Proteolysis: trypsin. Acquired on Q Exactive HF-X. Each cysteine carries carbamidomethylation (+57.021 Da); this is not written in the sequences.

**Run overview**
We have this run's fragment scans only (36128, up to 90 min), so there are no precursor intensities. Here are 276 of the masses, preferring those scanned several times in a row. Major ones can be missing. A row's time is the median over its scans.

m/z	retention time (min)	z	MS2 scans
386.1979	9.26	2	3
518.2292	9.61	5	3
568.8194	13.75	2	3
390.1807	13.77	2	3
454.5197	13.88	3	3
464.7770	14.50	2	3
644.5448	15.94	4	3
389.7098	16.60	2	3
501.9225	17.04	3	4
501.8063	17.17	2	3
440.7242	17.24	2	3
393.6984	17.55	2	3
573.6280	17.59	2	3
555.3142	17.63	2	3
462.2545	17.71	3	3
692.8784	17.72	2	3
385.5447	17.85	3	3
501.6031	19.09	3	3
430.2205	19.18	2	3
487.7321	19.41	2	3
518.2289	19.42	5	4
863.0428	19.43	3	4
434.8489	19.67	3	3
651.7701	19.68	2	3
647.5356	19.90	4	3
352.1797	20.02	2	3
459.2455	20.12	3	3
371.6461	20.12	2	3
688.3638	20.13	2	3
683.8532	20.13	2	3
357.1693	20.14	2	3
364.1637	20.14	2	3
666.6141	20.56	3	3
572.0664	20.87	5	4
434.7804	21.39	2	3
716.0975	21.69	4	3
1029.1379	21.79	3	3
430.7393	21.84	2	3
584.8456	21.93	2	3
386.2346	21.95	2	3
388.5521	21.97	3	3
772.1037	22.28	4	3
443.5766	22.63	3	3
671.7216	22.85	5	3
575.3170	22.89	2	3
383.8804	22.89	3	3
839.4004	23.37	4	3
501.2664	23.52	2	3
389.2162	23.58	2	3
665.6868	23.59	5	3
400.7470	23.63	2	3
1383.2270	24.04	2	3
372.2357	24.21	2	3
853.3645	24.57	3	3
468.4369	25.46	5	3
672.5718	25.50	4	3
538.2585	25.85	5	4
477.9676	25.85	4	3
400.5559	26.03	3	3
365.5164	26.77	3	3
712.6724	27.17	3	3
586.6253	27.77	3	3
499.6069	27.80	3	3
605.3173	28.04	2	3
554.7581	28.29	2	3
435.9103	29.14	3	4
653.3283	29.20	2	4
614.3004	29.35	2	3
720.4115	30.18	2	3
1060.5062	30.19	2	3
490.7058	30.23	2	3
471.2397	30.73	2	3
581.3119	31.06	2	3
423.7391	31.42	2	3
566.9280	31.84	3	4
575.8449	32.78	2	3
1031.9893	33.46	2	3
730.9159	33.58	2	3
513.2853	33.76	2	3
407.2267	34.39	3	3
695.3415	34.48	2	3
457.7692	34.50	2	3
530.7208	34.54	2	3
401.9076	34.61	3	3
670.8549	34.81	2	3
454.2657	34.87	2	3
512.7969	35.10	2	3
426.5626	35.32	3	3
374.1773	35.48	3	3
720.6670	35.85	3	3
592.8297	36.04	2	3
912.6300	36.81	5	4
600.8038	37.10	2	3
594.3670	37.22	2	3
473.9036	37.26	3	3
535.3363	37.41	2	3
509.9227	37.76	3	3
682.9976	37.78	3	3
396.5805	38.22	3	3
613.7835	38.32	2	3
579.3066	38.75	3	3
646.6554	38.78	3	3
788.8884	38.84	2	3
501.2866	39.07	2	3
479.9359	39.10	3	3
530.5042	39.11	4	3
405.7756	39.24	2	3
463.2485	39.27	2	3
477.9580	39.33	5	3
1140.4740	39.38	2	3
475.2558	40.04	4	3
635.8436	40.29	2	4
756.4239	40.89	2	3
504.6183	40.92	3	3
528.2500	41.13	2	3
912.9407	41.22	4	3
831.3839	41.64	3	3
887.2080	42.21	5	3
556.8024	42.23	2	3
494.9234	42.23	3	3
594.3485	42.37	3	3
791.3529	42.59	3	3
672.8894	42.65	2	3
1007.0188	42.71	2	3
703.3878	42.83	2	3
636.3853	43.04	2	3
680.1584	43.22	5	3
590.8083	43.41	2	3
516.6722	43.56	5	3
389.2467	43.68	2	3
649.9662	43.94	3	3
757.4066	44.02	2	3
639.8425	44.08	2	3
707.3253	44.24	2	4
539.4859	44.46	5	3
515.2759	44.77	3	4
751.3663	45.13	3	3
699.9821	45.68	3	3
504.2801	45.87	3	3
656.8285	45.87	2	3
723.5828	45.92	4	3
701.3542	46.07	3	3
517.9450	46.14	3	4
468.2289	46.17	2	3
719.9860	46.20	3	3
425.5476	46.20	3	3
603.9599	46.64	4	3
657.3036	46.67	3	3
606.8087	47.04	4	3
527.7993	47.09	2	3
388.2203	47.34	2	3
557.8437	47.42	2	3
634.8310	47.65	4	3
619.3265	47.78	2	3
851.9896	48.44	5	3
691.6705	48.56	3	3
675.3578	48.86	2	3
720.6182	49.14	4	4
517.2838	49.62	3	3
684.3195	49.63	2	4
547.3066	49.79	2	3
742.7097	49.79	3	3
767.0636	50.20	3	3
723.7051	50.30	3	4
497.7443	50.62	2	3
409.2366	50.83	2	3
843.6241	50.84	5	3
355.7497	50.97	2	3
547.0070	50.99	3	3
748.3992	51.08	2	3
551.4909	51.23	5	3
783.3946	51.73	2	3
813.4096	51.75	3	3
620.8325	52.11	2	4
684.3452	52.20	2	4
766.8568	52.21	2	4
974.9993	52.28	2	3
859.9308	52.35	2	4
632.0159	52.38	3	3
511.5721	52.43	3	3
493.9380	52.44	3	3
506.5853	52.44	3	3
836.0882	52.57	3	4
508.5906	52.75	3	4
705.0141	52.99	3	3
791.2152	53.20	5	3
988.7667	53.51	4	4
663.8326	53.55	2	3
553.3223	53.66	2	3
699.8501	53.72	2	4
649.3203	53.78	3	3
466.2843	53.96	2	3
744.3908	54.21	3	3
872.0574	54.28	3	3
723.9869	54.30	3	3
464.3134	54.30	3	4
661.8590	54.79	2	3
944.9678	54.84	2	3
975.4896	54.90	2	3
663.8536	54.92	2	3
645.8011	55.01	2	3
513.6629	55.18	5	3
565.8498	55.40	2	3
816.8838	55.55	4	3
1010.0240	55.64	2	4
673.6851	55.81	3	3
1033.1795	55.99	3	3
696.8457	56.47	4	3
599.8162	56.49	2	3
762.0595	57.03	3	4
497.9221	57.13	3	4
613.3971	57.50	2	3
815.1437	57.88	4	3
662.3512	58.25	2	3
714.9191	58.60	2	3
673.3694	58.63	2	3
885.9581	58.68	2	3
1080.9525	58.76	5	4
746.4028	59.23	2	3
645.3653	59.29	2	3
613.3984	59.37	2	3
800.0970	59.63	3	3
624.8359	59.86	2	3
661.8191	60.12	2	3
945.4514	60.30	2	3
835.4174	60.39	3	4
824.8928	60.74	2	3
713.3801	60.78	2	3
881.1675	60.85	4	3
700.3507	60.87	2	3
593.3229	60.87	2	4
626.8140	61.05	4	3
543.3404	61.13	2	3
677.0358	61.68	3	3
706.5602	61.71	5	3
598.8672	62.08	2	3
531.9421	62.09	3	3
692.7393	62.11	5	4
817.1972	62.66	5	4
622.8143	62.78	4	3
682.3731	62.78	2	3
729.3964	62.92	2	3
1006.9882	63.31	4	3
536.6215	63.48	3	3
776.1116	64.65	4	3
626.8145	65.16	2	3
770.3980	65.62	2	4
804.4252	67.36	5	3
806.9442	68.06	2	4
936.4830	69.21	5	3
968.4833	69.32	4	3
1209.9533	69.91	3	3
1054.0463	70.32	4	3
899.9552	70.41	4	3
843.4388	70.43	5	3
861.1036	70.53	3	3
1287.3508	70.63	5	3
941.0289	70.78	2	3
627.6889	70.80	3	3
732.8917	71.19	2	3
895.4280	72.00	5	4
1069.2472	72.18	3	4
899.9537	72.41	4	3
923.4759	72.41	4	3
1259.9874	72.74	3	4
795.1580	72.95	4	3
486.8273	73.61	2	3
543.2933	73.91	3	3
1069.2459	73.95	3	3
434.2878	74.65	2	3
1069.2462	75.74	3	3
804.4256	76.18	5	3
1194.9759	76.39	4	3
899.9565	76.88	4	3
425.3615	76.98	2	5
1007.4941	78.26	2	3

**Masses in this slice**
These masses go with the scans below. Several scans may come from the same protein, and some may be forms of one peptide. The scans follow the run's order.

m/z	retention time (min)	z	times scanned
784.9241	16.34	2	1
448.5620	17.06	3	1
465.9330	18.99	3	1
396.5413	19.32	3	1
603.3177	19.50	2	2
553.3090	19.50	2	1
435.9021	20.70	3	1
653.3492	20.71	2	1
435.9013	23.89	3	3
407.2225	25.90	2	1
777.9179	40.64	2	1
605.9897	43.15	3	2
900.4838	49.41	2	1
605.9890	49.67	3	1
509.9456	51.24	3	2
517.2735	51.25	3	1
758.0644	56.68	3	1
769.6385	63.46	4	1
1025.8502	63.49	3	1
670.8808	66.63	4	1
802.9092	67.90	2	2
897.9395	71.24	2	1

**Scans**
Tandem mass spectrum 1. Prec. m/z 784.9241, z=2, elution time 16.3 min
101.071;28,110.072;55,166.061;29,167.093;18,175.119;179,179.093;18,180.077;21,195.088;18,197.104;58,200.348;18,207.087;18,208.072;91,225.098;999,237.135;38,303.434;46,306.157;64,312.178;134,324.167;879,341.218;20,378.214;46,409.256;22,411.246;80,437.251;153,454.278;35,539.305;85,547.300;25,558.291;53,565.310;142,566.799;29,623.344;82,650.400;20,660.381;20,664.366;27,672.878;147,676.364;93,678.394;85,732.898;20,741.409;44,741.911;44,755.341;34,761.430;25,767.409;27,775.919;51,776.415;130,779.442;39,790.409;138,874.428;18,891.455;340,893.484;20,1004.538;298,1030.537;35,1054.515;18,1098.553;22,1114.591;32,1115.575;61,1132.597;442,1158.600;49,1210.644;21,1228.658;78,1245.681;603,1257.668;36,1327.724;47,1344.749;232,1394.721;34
Top candidate: SHVLQLTNHQVHR
Confidence in the match: 99%
Peak labels: y1 +R at 175.119, y2 +H at 312.178, y3 +V at 411.246, y4 +Q at 539.305, y5 +H at 676.364, y6 +N at 790.409, y7 +T at 891.455, y8 +L at 1004.538, y9 +Q at 1132.597, y9 2+ at 566.799, y10 +L at 1245.681, y10 2+ at 623.344, y11 +V at 1344.749, y11 2+ at 672.878, y12 2+ +H at 741.409, b2 +SH at 225.098, b3 +V at 324.167, b4 +L at 437.251, b5 +Q at 565.310, b6 +L at 678.394, b7 +T at 779.442, b8 +N at 893.484, b9 +H at 1030.537, b10 +Q at 1158.600, b11 +V at 1257.668, b12 +H at 1394.721, y7-NH3 at 874.428, y9-H2O at 1114.591, y9-NH3 at 1115.575, y9-NH3 2+ at 558.291, y10-NH3 at 1228.658, y11-NH3 at 1327.724, y11-NH3 2+ at 664.366, y12-NH3 2+ at 732.898, b2-H2O at 207.087, b3-H2O at 306.157, b5-H2O at 547.300, b6-H2O at 660.381, b7-H2O at 761.430, a2 at 197.104, a4 at 409.256, a6 at 650.400, prec-H2O 2+ at 775.919, prec-NH3 2+ at 776.415, internal-HV at 237.135, internal-VLQ at 341.218, immonium Q at 101.071, immonium H at 110.072, y12 2+ M+1 at 741.911

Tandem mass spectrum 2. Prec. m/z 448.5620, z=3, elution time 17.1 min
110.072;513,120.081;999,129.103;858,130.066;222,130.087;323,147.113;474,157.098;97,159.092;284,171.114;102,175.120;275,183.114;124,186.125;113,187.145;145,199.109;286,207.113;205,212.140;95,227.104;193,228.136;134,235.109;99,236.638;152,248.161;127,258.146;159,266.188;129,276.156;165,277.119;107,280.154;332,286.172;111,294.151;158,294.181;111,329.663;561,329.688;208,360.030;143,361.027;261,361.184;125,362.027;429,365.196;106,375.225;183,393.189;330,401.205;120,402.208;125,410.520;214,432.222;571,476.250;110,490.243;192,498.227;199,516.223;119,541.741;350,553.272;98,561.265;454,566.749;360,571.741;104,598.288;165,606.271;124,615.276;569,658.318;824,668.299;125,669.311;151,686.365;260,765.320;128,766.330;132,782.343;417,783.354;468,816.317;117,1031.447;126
Top candidate: SPAHPPVPEAGER
Confidence in the match: 99%
Peak labels: y1 +R at 175.120, y3 +GE at 361.184, y4 +A at 432.222, y5 +E at 561.265, y6 +P at 658.318, y6 2+ at 329.663, y9 2+ +PPV at 476.250, b4 at 393.189, b5 +P at 490.243, b6 2+ +P at 294.151, b7 +V at 686.365, a2 at 157.098, a3 at 228.136, a4 at 365.196, internal-PPV at 294.181, immonium H at 110.072

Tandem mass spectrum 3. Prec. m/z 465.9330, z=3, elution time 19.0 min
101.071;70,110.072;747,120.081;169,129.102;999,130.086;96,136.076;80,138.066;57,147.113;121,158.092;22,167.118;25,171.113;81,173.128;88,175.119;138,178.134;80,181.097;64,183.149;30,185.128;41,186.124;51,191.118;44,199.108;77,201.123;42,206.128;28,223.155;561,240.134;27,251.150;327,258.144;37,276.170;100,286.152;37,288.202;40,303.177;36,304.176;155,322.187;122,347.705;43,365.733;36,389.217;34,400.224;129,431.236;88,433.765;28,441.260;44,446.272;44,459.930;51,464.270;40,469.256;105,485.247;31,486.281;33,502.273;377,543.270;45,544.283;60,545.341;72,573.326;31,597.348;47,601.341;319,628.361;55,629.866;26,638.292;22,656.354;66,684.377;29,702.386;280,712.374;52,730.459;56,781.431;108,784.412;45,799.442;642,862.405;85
Top candidate: HIAFKPTVAQQR
Confidence in the match: 99%
Peak labels: y1 +R at 175.119, y2 +Q at 303.177, y3 +Q at 431.236, y4 +A at 502.273, y5 +V at 601.341, y6 +T at 702.386, y7 +P at 799.442, y7 2+ at 400.224, y8 2+ +K at 464.270, y10 2+ +AF at 573.326, y11 2+ +I at 629.866, b2 +HI at 251.150, b3 +A at 322.187, b4 +F at 469.256, b5 +K at 597.348, b6 2+ +P at 347.705, y1-NH3 at 158.092, y2-NH3 at 286.152, y4-NH3 at 485.247, y6-H2O at 684.377, y7-H2O at 781.431, b3-H2O at 304.176, a2 at 223.155, a4 at 441.260, prec-H2O 3+ at 459.930, internal-VA at 171.113, internal-TV-CO at 173.128, internal-PT-H2O at 181.097, internal-IA at 185.128, internal-PT at 199.108, internal-TV at 201.123, internal-FK at 276.170, immonium Q at 101.071, immonium H at 110.072, immonium F at 120.081

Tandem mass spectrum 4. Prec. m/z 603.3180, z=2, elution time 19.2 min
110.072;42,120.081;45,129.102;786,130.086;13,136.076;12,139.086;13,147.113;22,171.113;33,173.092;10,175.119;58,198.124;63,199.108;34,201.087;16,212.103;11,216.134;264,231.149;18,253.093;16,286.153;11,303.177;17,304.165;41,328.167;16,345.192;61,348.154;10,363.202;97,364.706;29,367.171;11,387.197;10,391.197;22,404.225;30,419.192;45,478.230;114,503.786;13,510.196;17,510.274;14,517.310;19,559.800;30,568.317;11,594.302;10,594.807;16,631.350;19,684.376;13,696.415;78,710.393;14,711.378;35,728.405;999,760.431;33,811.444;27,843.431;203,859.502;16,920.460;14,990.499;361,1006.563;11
Top candidate: SKFDPNLTQR
Confidence in the match: 99%
Peak labels: y1 +R at 175.119, y2 +Q at 303.177, y3 +T at 404.225, y4 +L at 517.310, y5 +N at 631.350, y6 +P at 728.405, y6 2+ at 364.706, y7 +D at 843.431, y8 +F at 990.499, y9 2+ +K at 559.800, b2 +SK at 216.134, b3 +F at 363.202, b4 +D at 478.230, y2-NH3 at 286.153, y3-NH3 at 387.197, y6-H2O at 710.393, y6-NH3 at 711.378, b2-H2O at 198.124, b2-NH3 at 199.108, b3-H2O at 345.192, prec-NH3 2+ at 594.807, internal-PN at 212.103, internal-KFD at 391.197, immonium F at 120.081

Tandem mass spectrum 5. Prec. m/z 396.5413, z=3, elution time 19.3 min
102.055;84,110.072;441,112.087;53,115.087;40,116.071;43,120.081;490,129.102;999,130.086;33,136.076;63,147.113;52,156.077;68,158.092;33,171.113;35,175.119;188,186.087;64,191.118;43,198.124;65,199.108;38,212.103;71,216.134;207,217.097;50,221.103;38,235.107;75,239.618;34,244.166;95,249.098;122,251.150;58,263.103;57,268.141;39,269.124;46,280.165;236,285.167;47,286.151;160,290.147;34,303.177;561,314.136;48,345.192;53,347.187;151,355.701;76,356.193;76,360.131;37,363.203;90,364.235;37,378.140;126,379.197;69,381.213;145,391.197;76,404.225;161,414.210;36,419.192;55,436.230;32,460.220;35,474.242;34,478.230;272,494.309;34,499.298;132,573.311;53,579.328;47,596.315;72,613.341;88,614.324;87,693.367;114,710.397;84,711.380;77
Top candidate: SKFDPNLT[Dehydrated]QR
Confidence in the match: 30%
Peak labels: y1 +R at 175.119, y2 +Q at 303.177, y4 +LT[Dehydrated] at 499.298, y5 +N at 613.341, y6 +P at 710.397, y6 2+ at 355.701, b2 +SK at 216.134, b3 +F at 363.203, b4 +D at 478.230, b4 2+ at 239.618, y1-NH3 at 158.092, y2-H2O at 285.167, y2-NH3 at 286.151, y5-NH3 at 596.315, y6-NH3 at 693.367, y6-NH3 2+ at 347.187, b2-H2O at 198.124, b2-NH3 at 199.108, b3-H2O at 345.192, b4-H2O at 460.220, internal-PN at 212.103, internal-FD-CO at 235.107, internal-FD at 263.103, internal-KFD at 391.197, immonium R-NH3 at 112.087, immonium F at 120.081

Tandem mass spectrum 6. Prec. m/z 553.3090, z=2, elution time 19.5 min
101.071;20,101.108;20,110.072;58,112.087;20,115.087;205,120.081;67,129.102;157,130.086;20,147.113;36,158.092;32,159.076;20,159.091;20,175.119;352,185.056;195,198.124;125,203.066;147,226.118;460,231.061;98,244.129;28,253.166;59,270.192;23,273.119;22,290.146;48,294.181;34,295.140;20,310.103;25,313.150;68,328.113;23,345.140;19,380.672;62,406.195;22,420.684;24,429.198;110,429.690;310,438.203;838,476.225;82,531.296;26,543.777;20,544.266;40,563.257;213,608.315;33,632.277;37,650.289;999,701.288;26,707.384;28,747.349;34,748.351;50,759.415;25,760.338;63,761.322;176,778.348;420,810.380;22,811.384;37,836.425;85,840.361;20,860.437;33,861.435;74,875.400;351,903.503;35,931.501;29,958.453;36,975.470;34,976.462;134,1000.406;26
Top candidate: LREVFNTAR
Confidence in the match: 90%
Peak labels: y1 +R at 175.119, y5 at 608.315, y6 +V at 707.384, y7 +E at 836.425, b2 +LR at 270.192, b6 at 759.415, b8 +TA at 931.501, y1-NH3 at 158.092, b2-NH3 at 253.166, a8 at 903.503, immonium R-NH3 at 112.087, immonium F at 120.081

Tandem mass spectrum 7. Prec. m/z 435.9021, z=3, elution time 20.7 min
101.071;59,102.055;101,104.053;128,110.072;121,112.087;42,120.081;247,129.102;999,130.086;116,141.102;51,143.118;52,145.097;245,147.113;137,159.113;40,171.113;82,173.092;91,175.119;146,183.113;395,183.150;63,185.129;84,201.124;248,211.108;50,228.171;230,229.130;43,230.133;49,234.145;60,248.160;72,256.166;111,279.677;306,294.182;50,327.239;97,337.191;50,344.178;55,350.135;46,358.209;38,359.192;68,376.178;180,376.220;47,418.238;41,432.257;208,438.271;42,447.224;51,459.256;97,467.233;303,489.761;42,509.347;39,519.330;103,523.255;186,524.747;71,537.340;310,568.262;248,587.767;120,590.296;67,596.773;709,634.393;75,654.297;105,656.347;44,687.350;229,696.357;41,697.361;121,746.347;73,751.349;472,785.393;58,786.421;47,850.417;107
Top candidate: EVVKVPMM[Oxidation]QTK
Confidence in the match: 98%
Peak labels: y1 +K at 147.113, y2 +T at 248.160, y3 +Q at 376.220, y4 +M[Oxidation] at 523.255, y5 +M at 654.297, y6 +P at 751.349, y6 2+ at 376.178, y7 +V at 850.417, y8 2+ +K at 489.761, y1-H2O at 129.102, y1-NH3 at 130.086, y3-H2O at 358.209, y3-NH3 at 359.192, y4-CH4SO at 459.256, y5-CH4SO at 590.296, y6-CH4SO at 687.350, y6-CH4SO 2+ at 344.178, y7-CH4SO at 786.421, b2-H2O at 211.108, b4-H2O at 438.271, b5-H2O at 537.340, b6-H2O at 634.393, a1 at 102.055, a2 at 201.124, internal-VVK at 327.239, immonium Q at 101.071, immonium M at 104.053

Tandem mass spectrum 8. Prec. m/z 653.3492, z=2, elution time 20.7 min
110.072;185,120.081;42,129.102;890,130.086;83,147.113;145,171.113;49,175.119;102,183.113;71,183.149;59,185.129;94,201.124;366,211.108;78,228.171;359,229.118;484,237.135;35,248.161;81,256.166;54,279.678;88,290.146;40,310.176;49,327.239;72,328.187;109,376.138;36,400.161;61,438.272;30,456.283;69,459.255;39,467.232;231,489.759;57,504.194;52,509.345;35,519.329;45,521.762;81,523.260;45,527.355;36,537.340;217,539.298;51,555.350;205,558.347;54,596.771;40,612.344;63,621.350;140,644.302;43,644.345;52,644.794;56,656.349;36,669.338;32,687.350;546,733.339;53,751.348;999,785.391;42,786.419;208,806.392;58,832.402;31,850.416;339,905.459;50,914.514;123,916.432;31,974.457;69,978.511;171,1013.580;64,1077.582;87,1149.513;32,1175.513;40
Same neutral mass as scan 7, in a different charge state and at about the same time. Recurring here: scan 7's y1, y2, y4, y6, y7 and y8 2+.
Top candidate: EVVKVPMM[Oxidation]QTK
Confidence in the match: 90%
Other contenders: EVVKVPM[Oxidation]MQTK (prob. 5%)
The peaks do not settle the modification site.
Peak labels for the first candidate: y1 +K at 147.113, y2 +T at 248.161, y4 +M[Oxidation]Q at 523.260, y6 +PM at 751.348, y7 +V at 850.416, y8 +K at 978.511, y8 2+ at 489.759, y9 +V at 1077.582, y9 2+ at 539.298, b2 +EV at 229.118, b3 +V at 328.187, b4 +K at 456.283, b5 +V at 555.350, y1-H2O at 129.102, y1-NH3 at 130.086, y4-CH4SO at 459.255, y6-CH4SO at 687.350, y6-H2O at 733.339, y7-CH4SO at 786.419, y7-H2O at 832.402, y8-CH4SO at 914.514, y9-CH4SO at 1013.580, b2-H2O at 211.108, b3-H2O at 310.176, b4-H2O at 438.272, b5-H2O at 537.340, a2 at 201.124, a5 at 527.355, prec-CH4SO 2+ at 621.350, prec-H2O 2+ at 644.345, internal-VK at 228.171, internal-VVK at 327.239, internal-PMM[Oxidation] at 376.138, internal-PMM[Oxidation]Q at 504.194

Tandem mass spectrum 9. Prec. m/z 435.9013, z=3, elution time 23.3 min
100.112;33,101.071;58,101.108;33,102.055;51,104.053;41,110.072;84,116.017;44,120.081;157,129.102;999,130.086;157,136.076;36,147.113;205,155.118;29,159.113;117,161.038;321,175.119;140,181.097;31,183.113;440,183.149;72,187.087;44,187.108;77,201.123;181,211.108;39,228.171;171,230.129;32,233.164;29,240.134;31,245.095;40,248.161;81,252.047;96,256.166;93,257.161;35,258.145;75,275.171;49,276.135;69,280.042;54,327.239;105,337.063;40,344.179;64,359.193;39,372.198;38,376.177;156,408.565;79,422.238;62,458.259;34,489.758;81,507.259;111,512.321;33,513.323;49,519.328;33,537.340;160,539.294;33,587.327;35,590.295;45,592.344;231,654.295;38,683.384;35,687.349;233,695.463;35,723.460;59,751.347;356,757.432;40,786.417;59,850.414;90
Same neutral mass as scan 8, in a different charge state, but 3 min later. A modification may sit on another residue here, which would move the fragments between the two sites. The peaks in common include that scan's y1, y2, y6, y7, y8 2+ and y9 2+.
Top candidate: EVVKVPM[Oxidation]MQTK
Confidence in the match: 95%
Peak labels: y1 +K at 147.113, y2 +T at 248.161, y4 +MQ at 507.259, y5 +M[Oxidation] at 654.295, y6 +P at 751.347, y6 2+ at 376.177, y7 +V at 850.414, y8 2+ +K at 489.758, y9 2+ +V at 539.294, y1-H2O at 129.102, y1-NH3 at 130.086, y3-NH3 at 359.193, y5-CH4SO at 590.295, y6-CH4SO at 687.349, y6-CH4SO 2+ at 344.179, y7-CH4SO at 786.417, b2-H2O at 211.108, b5-H2O at 537.340, a1 at 102.055, a2 at 201.123, internal-VVK at 327.239, immonium Q at 101.071, immonium K at 101.108, immonium M at 104.053

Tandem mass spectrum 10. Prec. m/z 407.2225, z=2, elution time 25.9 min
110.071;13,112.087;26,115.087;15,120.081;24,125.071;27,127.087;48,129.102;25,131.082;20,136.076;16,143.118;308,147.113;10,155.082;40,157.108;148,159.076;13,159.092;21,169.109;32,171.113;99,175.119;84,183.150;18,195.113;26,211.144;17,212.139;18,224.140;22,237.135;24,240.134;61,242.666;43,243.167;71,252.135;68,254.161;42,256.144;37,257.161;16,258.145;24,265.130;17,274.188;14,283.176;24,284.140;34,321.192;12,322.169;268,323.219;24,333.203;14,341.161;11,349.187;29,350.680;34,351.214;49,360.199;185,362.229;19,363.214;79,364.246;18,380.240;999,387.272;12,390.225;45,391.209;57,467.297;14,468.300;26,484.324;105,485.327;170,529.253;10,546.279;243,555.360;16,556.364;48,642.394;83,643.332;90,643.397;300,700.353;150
Top candidate: LGPWGQR
Confidence in the match: 98%
Peak labels: y1 +R at 175.119, y3 +GQ at 360.199, y4 +W at 546.279, y5 +P at 643.332, y5 2+ at 322.169, y6 +G at 700.353, y6 2+ at 350.680, b2 +LG at 171.113, y1-H2O at 157.108, y4-NH3 at 529.253, y4-NH3 2+ at 265.130, a2 at 143.118, internal-GPW at 341.161, immonium R-NH3 at 112.087, immonium W at 159.092

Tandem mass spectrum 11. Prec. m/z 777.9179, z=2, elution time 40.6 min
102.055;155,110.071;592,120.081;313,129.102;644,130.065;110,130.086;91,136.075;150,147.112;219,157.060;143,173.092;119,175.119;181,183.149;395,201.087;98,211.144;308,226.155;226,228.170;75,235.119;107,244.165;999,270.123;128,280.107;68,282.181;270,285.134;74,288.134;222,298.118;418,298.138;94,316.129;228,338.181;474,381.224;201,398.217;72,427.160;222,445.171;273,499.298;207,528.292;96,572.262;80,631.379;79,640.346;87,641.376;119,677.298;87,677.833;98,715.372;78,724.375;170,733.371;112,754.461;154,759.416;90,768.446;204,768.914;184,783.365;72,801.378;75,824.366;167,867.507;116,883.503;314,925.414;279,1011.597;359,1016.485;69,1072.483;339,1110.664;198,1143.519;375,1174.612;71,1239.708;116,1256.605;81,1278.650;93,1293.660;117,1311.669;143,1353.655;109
Top candidate: EWEVKEILFHPK
Confidence in the match: 99%
Peak labels: y1 +K at 147.112, y2 +P at 244.165, y3 +H at 381.224, y4 +F at 528.292, y5 +L at 641.376, y6 +I at 754.461, y7 +E at 883.503, y8 +K at 1011.597, y9 +V at 1110.664, y10 +E at 1239.708, b2 +EW at 316.129, b3 +E at 445.171, b6 +VKE at 801.378, b9 +ILF at 1174.612, b10 +H at 1311.669, y1-H2O at 129.102, y1-NH3 at 130.086, y2-H2O at 226.155, b2-H2O at 298.118, b3-H2O at 427.160, b6-H2O at 783.365, b10-H2O at 1293.660, a1 at 102.055, a2 at 288.134, prec-H2O 2+ at 768.914, internal-VK at 228.170, internal-HP at 235.119, internal-FH at 285.134, internal-LFH at 398.217, immonium H at 110.071, immonium F at 120.081
Likely interfering peptide: AEPLAFTFSHDYR, 2+, precursor 777.37. Ions: y1 at 175.119, b2 at 201.087, b3 at 298.138, y2 at 338.181, y5 at 677.298, y6 at 824.366, y7 at 925.414, y8 at 1072.483, y9 at 1143.519, y10 at 1256.605, y11 at 1353.655

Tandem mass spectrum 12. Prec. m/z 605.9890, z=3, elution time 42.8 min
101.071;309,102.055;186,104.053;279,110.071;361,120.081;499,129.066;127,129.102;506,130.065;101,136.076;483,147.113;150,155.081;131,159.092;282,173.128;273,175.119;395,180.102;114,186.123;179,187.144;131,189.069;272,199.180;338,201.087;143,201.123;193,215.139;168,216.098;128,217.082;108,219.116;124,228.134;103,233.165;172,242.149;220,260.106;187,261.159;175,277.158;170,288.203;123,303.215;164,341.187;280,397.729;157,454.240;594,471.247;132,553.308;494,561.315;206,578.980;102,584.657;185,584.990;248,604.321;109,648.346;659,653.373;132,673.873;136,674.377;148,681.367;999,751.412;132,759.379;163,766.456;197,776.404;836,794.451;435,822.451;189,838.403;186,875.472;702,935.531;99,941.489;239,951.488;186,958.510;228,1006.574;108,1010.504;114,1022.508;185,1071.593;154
Top candidate: RAPEVQLM[Oxidation]VQSSWLR
Confidence in the match: 99%
Peak labels: y1 +R at 175.119, y2 +L at 288.203, y4 +SW at 561.315, y5 +S at 648.346, y6 +Q at 776.404, y7 +V at 875.472, y8 +M[Oxidation] at 1022.508, b4 at 454.240, b5 +V at 553.308, b5 2+ at 277.158, b6 +Q at 681.367, b6 2+ at 341.187, b7 +L at 794.451, b7 2+ at 397.729, b8 +M[Oxidation] at 941.489, b8 2+ at 471.247, y6-NH3 at 759.379, y8-CH4SO at 958.510, y9-CH4SO at 1071.593, a6 at 653.373, a7 at 766.456, prec-CH4SO 3+ at 584.657, internal-QS at 216.098, internal-VQ at 228.134, internal-QL at 242.149, immonium Q at 101.071, immonium E at 102.055, immonium M at 104.053, immonium W at 159.092, prec-CH4SO 3+ M+1 at 584.990

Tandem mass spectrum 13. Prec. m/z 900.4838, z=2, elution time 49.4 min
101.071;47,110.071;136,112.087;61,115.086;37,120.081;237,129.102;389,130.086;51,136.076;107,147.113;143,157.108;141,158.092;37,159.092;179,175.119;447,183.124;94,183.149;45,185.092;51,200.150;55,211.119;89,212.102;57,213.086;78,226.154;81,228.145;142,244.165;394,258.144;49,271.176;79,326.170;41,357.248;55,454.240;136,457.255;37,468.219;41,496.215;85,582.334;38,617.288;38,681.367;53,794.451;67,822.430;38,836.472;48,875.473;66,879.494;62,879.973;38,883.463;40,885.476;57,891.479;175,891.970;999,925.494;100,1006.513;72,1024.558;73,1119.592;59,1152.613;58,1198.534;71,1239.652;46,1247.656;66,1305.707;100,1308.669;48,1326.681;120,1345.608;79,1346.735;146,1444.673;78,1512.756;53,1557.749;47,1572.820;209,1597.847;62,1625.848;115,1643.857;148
Against scan 12, this peptide measures about 15.99 Da lighter. The peaks in common include that scan's b4, b6, b7, y1 and y7. Shifted by that mass: that scan's b8 to 925.494, y8 to 1006.513.
Top candidate: RAPEVQLMVQSSWLR
Confidence in the match: 99%
Peak labels: y1 +R at 175.119, y7 at 875.473, y8 +M at 1006.513, y9 +L at 1119.592, y10 +Q at 1247.656, y11 +V at 1346.735, y13 +PE at 1572.820, y14 +A at 1643.857, y14 2+ at 822.430, b2 +RA at 228.145, b4 +PE at 454.240, b6 +VQ at 681.367, b7 +L at 794.451, b8 +M at 925.494, b9 +V at 1024.558, b10 +Q at 1152.613, b11 +S at 1239.652, b12 +S at 1326.681, b13 +W at 1512.756, b14 +L at 1625.848, y1-H2O at 157.108, y1-NH3 at 158.092, y2-NH3 at 271.176, y3-NH3 at 457.255, b2-NH3 at 211.119, b12-H2O at 1308.669, a2 at 200.150, a14 at 1597.847, prec-H2O 2+ at 891.479, prec-NH3 2+ at 891.970, internal-PEV at 326.170, immonium Q at 101.071, immonium R-NH3 at 112.087, immonium W at 159.092

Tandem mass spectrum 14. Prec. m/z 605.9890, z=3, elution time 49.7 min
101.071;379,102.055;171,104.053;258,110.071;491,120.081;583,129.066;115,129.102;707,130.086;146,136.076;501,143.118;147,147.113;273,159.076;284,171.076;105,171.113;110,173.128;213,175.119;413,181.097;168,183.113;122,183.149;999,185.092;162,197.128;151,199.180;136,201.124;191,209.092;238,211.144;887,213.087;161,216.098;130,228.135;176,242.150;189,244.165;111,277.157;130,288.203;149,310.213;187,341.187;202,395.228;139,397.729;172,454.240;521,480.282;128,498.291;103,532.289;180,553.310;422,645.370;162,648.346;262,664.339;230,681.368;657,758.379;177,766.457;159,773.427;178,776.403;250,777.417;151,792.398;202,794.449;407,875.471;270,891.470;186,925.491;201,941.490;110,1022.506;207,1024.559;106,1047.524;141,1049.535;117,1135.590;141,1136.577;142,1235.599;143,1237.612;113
The same precursor as scan 12, but 7 min later. The peaks in common include scan 12's b7 2+, b8, y1, y2, y5, y6, y7 and y8.
Top candidate: RAPEVQLM[Oxidation]VQSSWLR
Confidence in the match: 95%
Peak labels: y1 +R at 175.119, y2 +L at 288.203, y5 +SSW at 648.346, y6 +Q at 776.403, y7 +V at 875.471, y8 +M[Oxidation] at 1022.506, y9 +L at 1135.590, b4 at 454.240, b5 +V at 553.310, b5 2+ at 277.157, b6 +Q at 681.368, b6 2+ at 341.187, b7 +L at 794.449, b7 2+ at 397.729, b8 +M[Oxidation] at 941.490, b6-NH3 at 664.339, b7-NH3 at 777.417, a7 at 766.457, immonium Q at 101.071, immonium E at 102.055, immonium M at 104.053

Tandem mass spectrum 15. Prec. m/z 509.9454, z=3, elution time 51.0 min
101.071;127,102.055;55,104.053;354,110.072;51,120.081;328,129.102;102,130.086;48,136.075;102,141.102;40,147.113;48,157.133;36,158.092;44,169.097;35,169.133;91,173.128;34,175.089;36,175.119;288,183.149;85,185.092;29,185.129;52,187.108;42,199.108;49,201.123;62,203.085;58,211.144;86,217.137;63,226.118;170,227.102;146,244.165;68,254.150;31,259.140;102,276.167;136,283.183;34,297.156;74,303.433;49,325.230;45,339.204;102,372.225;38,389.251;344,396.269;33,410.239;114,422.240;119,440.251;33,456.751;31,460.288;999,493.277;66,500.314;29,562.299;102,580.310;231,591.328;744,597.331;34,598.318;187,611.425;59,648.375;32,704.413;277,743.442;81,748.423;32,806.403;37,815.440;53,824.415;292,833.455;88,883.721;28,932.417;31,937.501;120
Top candidate: APQLTSPELMALTR
Confidence in the match: 99%
Peak labels: y1 +R at 175.119, y2 +T at 276.167, y3 +L at 389.251, y4 +A at 460.288, y5 +M at 591.328, y6 +L at 704.413, y7 +E at 833.455, b2 +AP at 169.097, b3 +Q at 297.156, b4 +L at 410.239, b6 +TS at 598.318, b8 +PE at 824.415, b9 +L at 937.501, y1-NH3 at 158.092, y2-NH3 at 259.140, y3-NH3 at 372.225, y7-H2O at 815.440, y8-H2O 2+ at 456.751, b5-H2O at 493.277, b6-H2O at 580.310, b8-H2O at 806.403, a2 at 141.102, internal-AL-CO at 157.133, internal-MA-CO at 175.089, internal-SP at 185.092, internal-AL at 185.129, internal-PE-CO at 199.108, internal-MA at 203.085, internal-PQ at 226.118, internal-PE at 227.102, internal-PQL at 339.204, internal-PQLT at 440.251, immonium Q at 101.071, immonium E at 102.055, immonium M at 104.053

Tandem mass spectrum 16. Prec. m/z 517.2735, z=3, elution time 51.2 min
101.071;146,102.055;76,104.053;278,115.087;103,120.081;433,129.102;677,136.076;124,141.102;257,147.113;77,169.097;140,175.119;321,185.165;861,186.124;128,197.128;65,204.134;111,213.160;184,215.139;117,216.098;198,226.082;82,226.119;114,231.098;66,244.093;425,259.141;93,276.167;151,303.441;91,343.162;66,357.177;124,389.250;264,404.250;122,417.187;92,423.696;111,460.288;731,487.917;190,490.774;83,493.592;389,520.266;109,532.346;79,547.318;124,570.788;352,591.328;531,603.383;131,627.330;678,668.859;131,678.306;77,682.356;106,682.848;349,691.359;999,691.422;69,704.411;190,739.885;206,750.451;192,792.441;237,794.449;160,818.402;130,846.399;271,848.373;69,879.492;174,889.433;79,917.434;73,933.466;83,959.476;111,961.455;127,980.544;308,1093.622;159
Relative to scan 15, this peptide measures about 21.98 Da heavier. Shared peaks include that scan's b2, y1, y2, y3, y4, y5 and y6. Shifted by that mass: that scan's b8 to 846.399, b9 to 959.476.
Top candidate: APQLTSPELMALTR + a sodium ion in place of a proton (+21.982 Da) (site open)
Confidence in the match: 90%
Peak labels: y1 +R at 175.119, y2 +T at 276.167, y3 +L at 389.250, y4 +A at 460.288, y5 +M at 591.328, y6 +L at 704.411, y9 2+ +SPE[Cation:Na] at 520.266, y10 2+ +T at 570.788, y11 2+ +L at 627.330, y12 2+ +Q at 691.359, y13 2+ +P at 739.885, y13 3+ at 493.592, b2 +AP at 169.097, b8 at 846.399, b9 +L at 959.476, y2-NH3 at 259.141, y3-H2O 2+ at 186.124, y12-H2O 2+ at 682.356, y12-NH3 2+ at 682.848, a2 at 141.102, a8 at 818.402, internal-LT-H2O at 197.128, internal-LT at 215.139, internal-PQ at 226.119, immonium Q at 101.071, immonium M at 104.053

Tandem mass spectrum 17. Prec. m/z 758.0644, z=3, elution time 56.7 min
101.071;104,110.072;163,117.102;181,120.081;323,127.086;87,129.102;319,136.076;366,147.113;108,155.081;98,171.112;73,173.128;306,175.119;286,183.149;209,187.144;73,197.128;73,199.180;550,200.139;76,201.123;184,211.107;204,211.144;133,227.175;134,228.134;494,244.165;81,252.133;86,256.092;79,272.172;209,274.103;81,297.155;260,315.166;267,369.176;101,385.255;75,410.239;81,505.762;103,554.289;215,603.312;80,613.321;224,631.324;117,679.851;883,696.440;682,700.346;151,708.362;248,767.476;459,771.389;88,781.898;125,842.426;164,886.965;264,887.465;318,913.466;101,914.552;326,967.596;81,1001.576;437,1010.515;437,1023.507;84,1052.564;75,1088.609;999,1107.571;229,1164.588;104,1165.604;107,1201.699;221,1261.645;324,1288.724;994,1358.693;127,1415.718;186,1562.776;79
Top candidate: none found

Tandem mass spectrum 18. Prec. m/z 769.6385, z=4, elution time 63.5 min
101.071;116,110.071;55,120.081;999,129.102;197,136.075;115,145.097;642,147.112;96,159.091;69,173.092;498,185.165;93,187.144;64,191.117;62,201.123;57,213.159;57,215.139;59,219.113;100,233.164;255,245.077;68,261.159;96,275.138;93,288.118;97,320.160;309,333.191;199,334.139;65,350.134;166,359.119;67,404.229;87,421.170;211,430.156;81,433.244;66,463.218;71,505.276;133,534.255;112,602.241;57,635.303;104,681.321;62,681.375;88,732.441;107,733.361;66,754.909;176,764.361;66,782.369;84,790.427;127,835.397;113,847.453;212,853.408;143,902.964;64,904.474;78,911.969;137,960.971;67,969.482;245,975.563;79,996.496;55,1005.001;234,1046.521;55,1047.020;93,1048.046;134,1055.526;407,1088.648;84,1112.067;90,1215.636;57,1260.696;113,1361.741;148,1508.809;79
Top candidate: TAFISDFAITADENAFTGDIKDKVTAWK
Confidence in the match: 99%
Peak labels: y1 +K at 147.112, y2 +W at 333.191, y3 +A at 404.229, y4 +T at 505.276, y6 +KV at 732.441, y8 +KD at 975.563, y9 +I at 1088.648, y11 +GD at 1260.696, y12 +T at 1361.741, y12 2+ at 681.375, y13 +F at 1508.809, y13 2+ at 754.909, y14 2+ +A at 790.427, y16 2+ +EN at 911.969, y17 2+ +D at 969.482, y18 2+ +A at 1005.001, y19 2+ +T at 1055.526, y20 2+ +I at 1112.067, b2 +TA at 173.092, b3 +F at 320.160, b4 +I at 433.244, b6 +SD at 635.303, b7 +F at 782.369, b8 +A at 853.408, y1-H2O at 129.102, y16-H2O 2+ at 902.964, y17-NH3 2+ at 960.971, y18-NH3 2+ at 996.496, y19-H2O 2+ at 1046.521, y19-NH3 2+ at 1047.020, b7-H2O at 764.361, b8-H2O at 835.397, a2 at 145.097, internal-IT-CO at 187.144, internal-AF-CO at 191.117, internal-IS at 201.123, internal-IT at 215.139, internal-AF at 219.113, internal-FI-CO at 233.164, internal-DE at 245.077, internal-FI at 261.159, internal-TAD at 288.118, internal-DFA at 334.139, internal-SDF at 350.134, internal-DEN at 359.119, internal-SDFA at 421.170, internal-ADEN at 430.156, internal-FISD at 463.218, immonium F at 120.081, immonium W at 159.091

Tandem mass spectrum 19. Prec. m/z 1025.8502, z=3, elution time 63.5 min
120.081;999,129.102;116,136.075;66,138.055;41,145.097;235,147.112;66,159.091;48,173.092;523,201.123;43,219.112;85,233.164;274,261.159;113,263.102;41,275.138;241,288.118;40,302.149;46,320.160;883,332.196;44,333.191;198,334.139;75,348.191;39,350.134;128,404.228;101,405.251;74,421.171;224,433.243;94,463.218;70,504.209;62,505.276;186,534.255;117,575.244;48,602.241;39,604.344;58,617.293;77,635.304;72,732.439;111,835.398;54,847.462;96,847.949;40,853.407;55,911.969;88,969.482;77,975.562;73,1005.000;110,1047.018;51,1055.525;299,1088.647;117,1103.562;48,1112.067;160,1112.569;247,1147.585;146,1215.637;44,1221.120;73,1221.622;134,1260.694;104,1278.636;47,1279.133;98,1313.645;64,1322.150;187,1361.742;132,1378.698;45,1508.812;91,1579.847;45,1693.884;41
Same neutral mass as scan 18, at another charge and at about the same time. The peaks in common include scan 18's y11, y12, y13, y16 2+, y17 2+, y18 2+, y19 2+ and y20 2+.
Top candidate: TAFISDFAITADENAFTGDIKDKVTAWK
Confidence in the match: 99%
Peak labels: y1 +K at 147.112, y2 +W at 333.191, y3 +A at 404.228, y4 +T at 505.276, y5 +V at 604.344, y6 +K at 732.439, y7 +D at 847.462, y8 +K at 975.562, y9 +I at 1088.647, y11 +GD at 1260.694, y12 +T at 1361.742, y13 +F at 1508.812, y14 +A at 1579.847, y15 +N at 1693.884, y16 2+ +E at 911.969, y17 2+ +D at 969.482, y18 2+ +A at 1005.000, y19 2+ +T at 1055.525, y20 2+ +I at 1112.067, y21 2+ +A at 1147.585, y22 2+ +F at 1221.120, y23 2+ +D at 1278.636, y24 2+ +S at 1322.150, y25 2+ +I at 1378.698, b2 +TA at 173.092, b3 +F at 320.160, b4 +I at 433.243, b6 +SD at 635.304, b8 +FA at 853.407, y1-H2O at 129.102, y19-NH3 2+ at 1047.018, y20-NH3 2+ at 1103.562, y24-NH3 2+ at 1313.645, b3-H2O at 302.149, b6-H2O at 617.293, b8-H2O at 835.398, a2 at 145.097, a4 at 405.251, internal-IS at 201.123, internal-AF at 219.112, internal-FI-CO at 233.164, internal-FI at 261.159, internal-DF at 263.102, internal-TAD at 288.118, internal-AFI at 332.196, internal-DFA at 334.139, internal-FIS at 348.191, internal-SDF at 350.134, internal-SDFA at 421.171, internal-FISD at 463.218, immonium F at 120.081, immonium W at 159.091, y20 2+ M+1 at 1112.569, y22 2+ M+1 at 1221.622, y23 2+ M+1 at 1279.133

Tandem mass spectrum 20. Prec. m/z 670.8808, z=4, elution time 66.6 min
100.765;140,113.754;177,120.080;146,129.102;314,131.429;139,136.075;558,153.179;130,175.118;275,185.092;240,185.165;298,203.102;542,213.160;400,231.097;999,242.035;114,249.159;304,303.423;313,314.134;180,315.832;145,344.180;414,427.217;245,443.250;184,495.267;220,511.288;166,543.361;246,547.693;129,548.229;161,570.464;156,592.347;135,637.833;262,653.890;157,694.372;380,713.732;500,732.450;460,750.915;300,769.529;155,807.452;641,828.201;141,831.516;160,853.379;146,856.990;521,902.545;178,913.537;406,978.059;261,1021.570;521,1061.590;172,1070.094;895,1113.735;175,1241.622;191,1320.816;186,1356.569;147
Top candidate: TELVVPSELVLLLAVDKWSQERR
Confidence in the match: 99%
Peak labels: y1 +R at 175.118, y7 2+ at 495.267, y10 2+ +AVD at 637.833, y11 2+ +L at 694.372, y12 2+ +L at 750.915, y13 2+ +L at 807.452, y14 2+ +V at 856.990, y15 2+ +L at 913.537, y16 2+ +E at 978.059, y17 2+ +S at 1021.570, y18 2+ +P at 1070.094, y18 3+ at 713.732, b2 +TE at 231.097, b3 +L at 344.180, b4 +V at 443.250, y18-NH3 2+ at 1061.590, a2 at 203.102, internal-PS at 185.092, internal-LV-CO at 185.165, internal-LV at 213.160, internal-PSE at 314.134, internal-PSEL at 427.217

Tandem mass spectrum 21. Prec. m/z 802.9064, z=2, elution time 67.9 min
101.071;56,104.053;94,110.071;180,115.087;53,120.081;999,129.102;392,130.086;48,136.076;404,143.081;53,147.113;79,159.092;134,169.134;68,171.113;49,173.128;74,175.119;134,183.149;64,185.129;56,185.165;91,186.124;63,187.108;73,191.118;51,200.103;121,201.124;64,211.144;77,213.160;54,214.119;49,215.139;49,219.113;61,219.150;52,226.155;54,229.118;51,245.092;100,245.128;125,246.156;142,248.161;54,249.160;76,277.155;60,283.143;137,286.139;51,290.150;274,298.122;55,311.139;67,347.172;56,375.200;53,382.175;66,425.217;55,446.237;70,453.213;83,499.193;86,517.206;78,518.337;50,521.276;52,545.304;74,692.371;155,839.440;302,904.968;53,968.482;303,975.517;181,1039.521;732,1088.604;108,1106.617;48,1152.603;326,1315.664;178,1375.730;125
Top candidate: AAFYLAEFFVAEAR
Confidence in the match: 99%
Peak labels: y1 +R at 175.119, y2 +A at 246.156, y3 +E at 375.200, y4 +A at 446.237, y5 +V at 545.304, y6 +F at 692.371, y7 +F at 839.440, y8 +E at 968.482, y9 +A at 1039.521, y10 +L at 1152.603, y11 +Y at 1315.664, b2 +AA at 143.081, b3 +F at 290.150, b4 +Y at 453.213, a2 at 115.087, a4 at 425.217, internal-VA at 171.113, internal-LA at 185.129, internal-AF-CO at 191.118, internal-AF at 219.113, internal-YL-CO at 249.160, internal-YL at 277.155, internal-FY-CO at 283.143, internal-FY at 311.139, internal-AFY at 382.175, immonium F at 120.081, immonium Y at 136.076

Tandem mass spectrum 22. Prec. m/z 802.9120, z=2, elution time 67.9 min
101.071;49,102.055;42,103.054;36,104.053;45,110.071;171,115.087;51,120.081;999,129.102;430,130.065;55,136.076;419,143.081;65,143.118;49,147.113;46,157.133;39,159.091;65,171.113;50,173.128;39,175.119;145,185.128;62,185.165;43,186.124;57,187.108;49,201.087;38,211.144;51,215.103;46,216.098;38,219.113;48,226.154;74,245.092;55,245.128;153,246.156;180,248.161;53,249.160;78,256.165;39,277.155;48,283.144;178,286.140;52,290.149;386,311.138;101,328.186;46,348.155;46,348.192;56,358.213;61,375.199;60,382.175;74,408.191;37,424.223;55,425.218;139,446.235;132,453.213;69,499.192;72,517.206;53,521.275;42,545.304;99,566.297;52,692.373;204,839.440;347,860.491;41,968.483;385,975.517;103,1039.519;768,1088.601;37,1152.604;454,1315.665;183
Same precursor as scan 21 and at about the same time. The peaks in common include scan 21's y4, y5, y6, y7, y8, y9, y10 and y11.
Top candidate: AAFYLAEFFVAEAR
Confidence in the match: 99%
Peak labels: y1 +R at 175.119, y2 +A at 246.156, y3 +E at 375.199, y4 +A at 446.235, y5 +V at 545.304, y6 +F at 692.373, y7 +F at 839.440, y8 +E at 968.483, y9 +A at 1039.519, y10 +L at 1152.604, y11 +Y at 1315.665, b2 +AA at 143.081, b3 +F at 290.149, b4 +Y at 453.213, b5 +L at 566.297, a2 at 115.087, a4 at 425.218, internal-VA-CO at 143.118, internal-LA-CO at 157.133, internal-VA at 171.113, internal-LA at 185.128, internal-AE at 201.087, internal-AF at 219.113, internal-YL-CO at 249.160, internal-YL at 277.155, internal-FY-CO at 283.144, internal-FY at 311.138, internal-AEF at 348.155, internal-YLA at 348.192, internal-AFY at 382.175, internal-FYL at 424.223, immonium E at 102.055, immonium F at 120.081, immonium Y at 136.076

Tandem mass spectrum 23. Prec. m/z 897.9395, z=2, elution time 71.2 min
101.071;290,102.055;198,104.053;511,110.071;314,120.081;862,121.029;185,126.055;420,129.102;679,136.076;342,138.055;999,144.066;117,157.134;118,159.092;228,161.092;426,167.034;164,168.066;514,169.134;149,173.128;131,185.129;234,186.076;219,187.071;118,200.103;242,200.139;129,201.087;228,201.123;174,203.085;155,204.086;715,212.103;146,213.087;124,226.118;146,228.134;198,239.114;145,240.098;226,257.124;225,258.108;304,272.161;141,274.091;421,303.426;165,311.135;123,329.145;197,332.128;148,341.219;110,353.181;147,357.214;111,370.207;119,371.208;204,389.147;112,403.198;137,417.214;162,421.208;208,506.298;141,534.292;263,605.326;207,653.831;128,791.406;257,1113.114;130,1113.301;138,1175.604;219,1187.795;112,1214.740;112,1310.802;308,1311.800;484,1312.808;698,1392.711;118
Top candidate: LASYVAWIDGVMAEGAAA
Confidence in the match: 90%
Peak labels: y2 +AA at 161.092, b2 +LA at 185.129, b3 +S at 272.161, b5 +YV at 534.292, b6 +A at 605.326, b7 +W at 791.406, b11 at 1175.604, b4-H2O at 417.214, a2 at 157.134, a5 at 506.298, immonium E at 102.055, immonium M at 104.053, immonium Y at 136.076, immonium W at 159.092

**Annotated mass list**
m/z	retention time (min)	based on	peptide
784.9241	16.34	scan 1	SHVLQLTNHQVHR
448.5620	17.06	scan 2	SPAHPPVPEAGER
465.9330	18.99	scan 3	HIAFKPTVAQQR
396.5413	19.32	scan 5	SKFDPNLT[Dehydrated]QR (only a guess)
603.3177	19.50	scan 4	SKFDPNLTQR
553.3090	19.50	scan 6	LREVFNTAR
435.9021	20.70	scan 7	EVVKVPMM[Oxidation]QTK
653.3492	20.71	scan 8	EVVKVPMM[Oxidation]QTK (site uncertain)
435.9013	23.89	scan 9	EVVKVPM[Oxidation]MQTK
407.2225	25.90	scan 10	LGPWGQR
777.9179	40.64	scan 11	EWEVKEILFHPK
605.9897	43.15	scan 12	RAPEVQLM[Oxidation]VQSSWLR
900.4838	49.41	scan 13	RAPEVQLMVQSSWLR
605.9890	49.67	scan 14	RAPEVQLM[Oxidation]VQSSWLR
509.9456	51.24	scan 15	APQLTSPELMALTR
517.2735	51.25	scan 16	APQLTSPELMALTR with a sodium ion in place of a proton (+21.982 Da); the site is not settled
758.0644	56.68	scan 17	not assigned
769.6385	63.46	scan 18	TAFISDFAITADENAFTGDIKDKVTAWK
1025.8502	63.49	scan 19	TAFISDFAITADENAFTGDIKDKVTAWK
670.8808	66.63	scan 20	TELVVPSELVLLLAVDKWSQERR
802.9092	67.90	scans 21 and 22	AAFYLAEFFVAEAR
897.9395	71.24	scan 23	LASYVAWIDGVMAEGAAA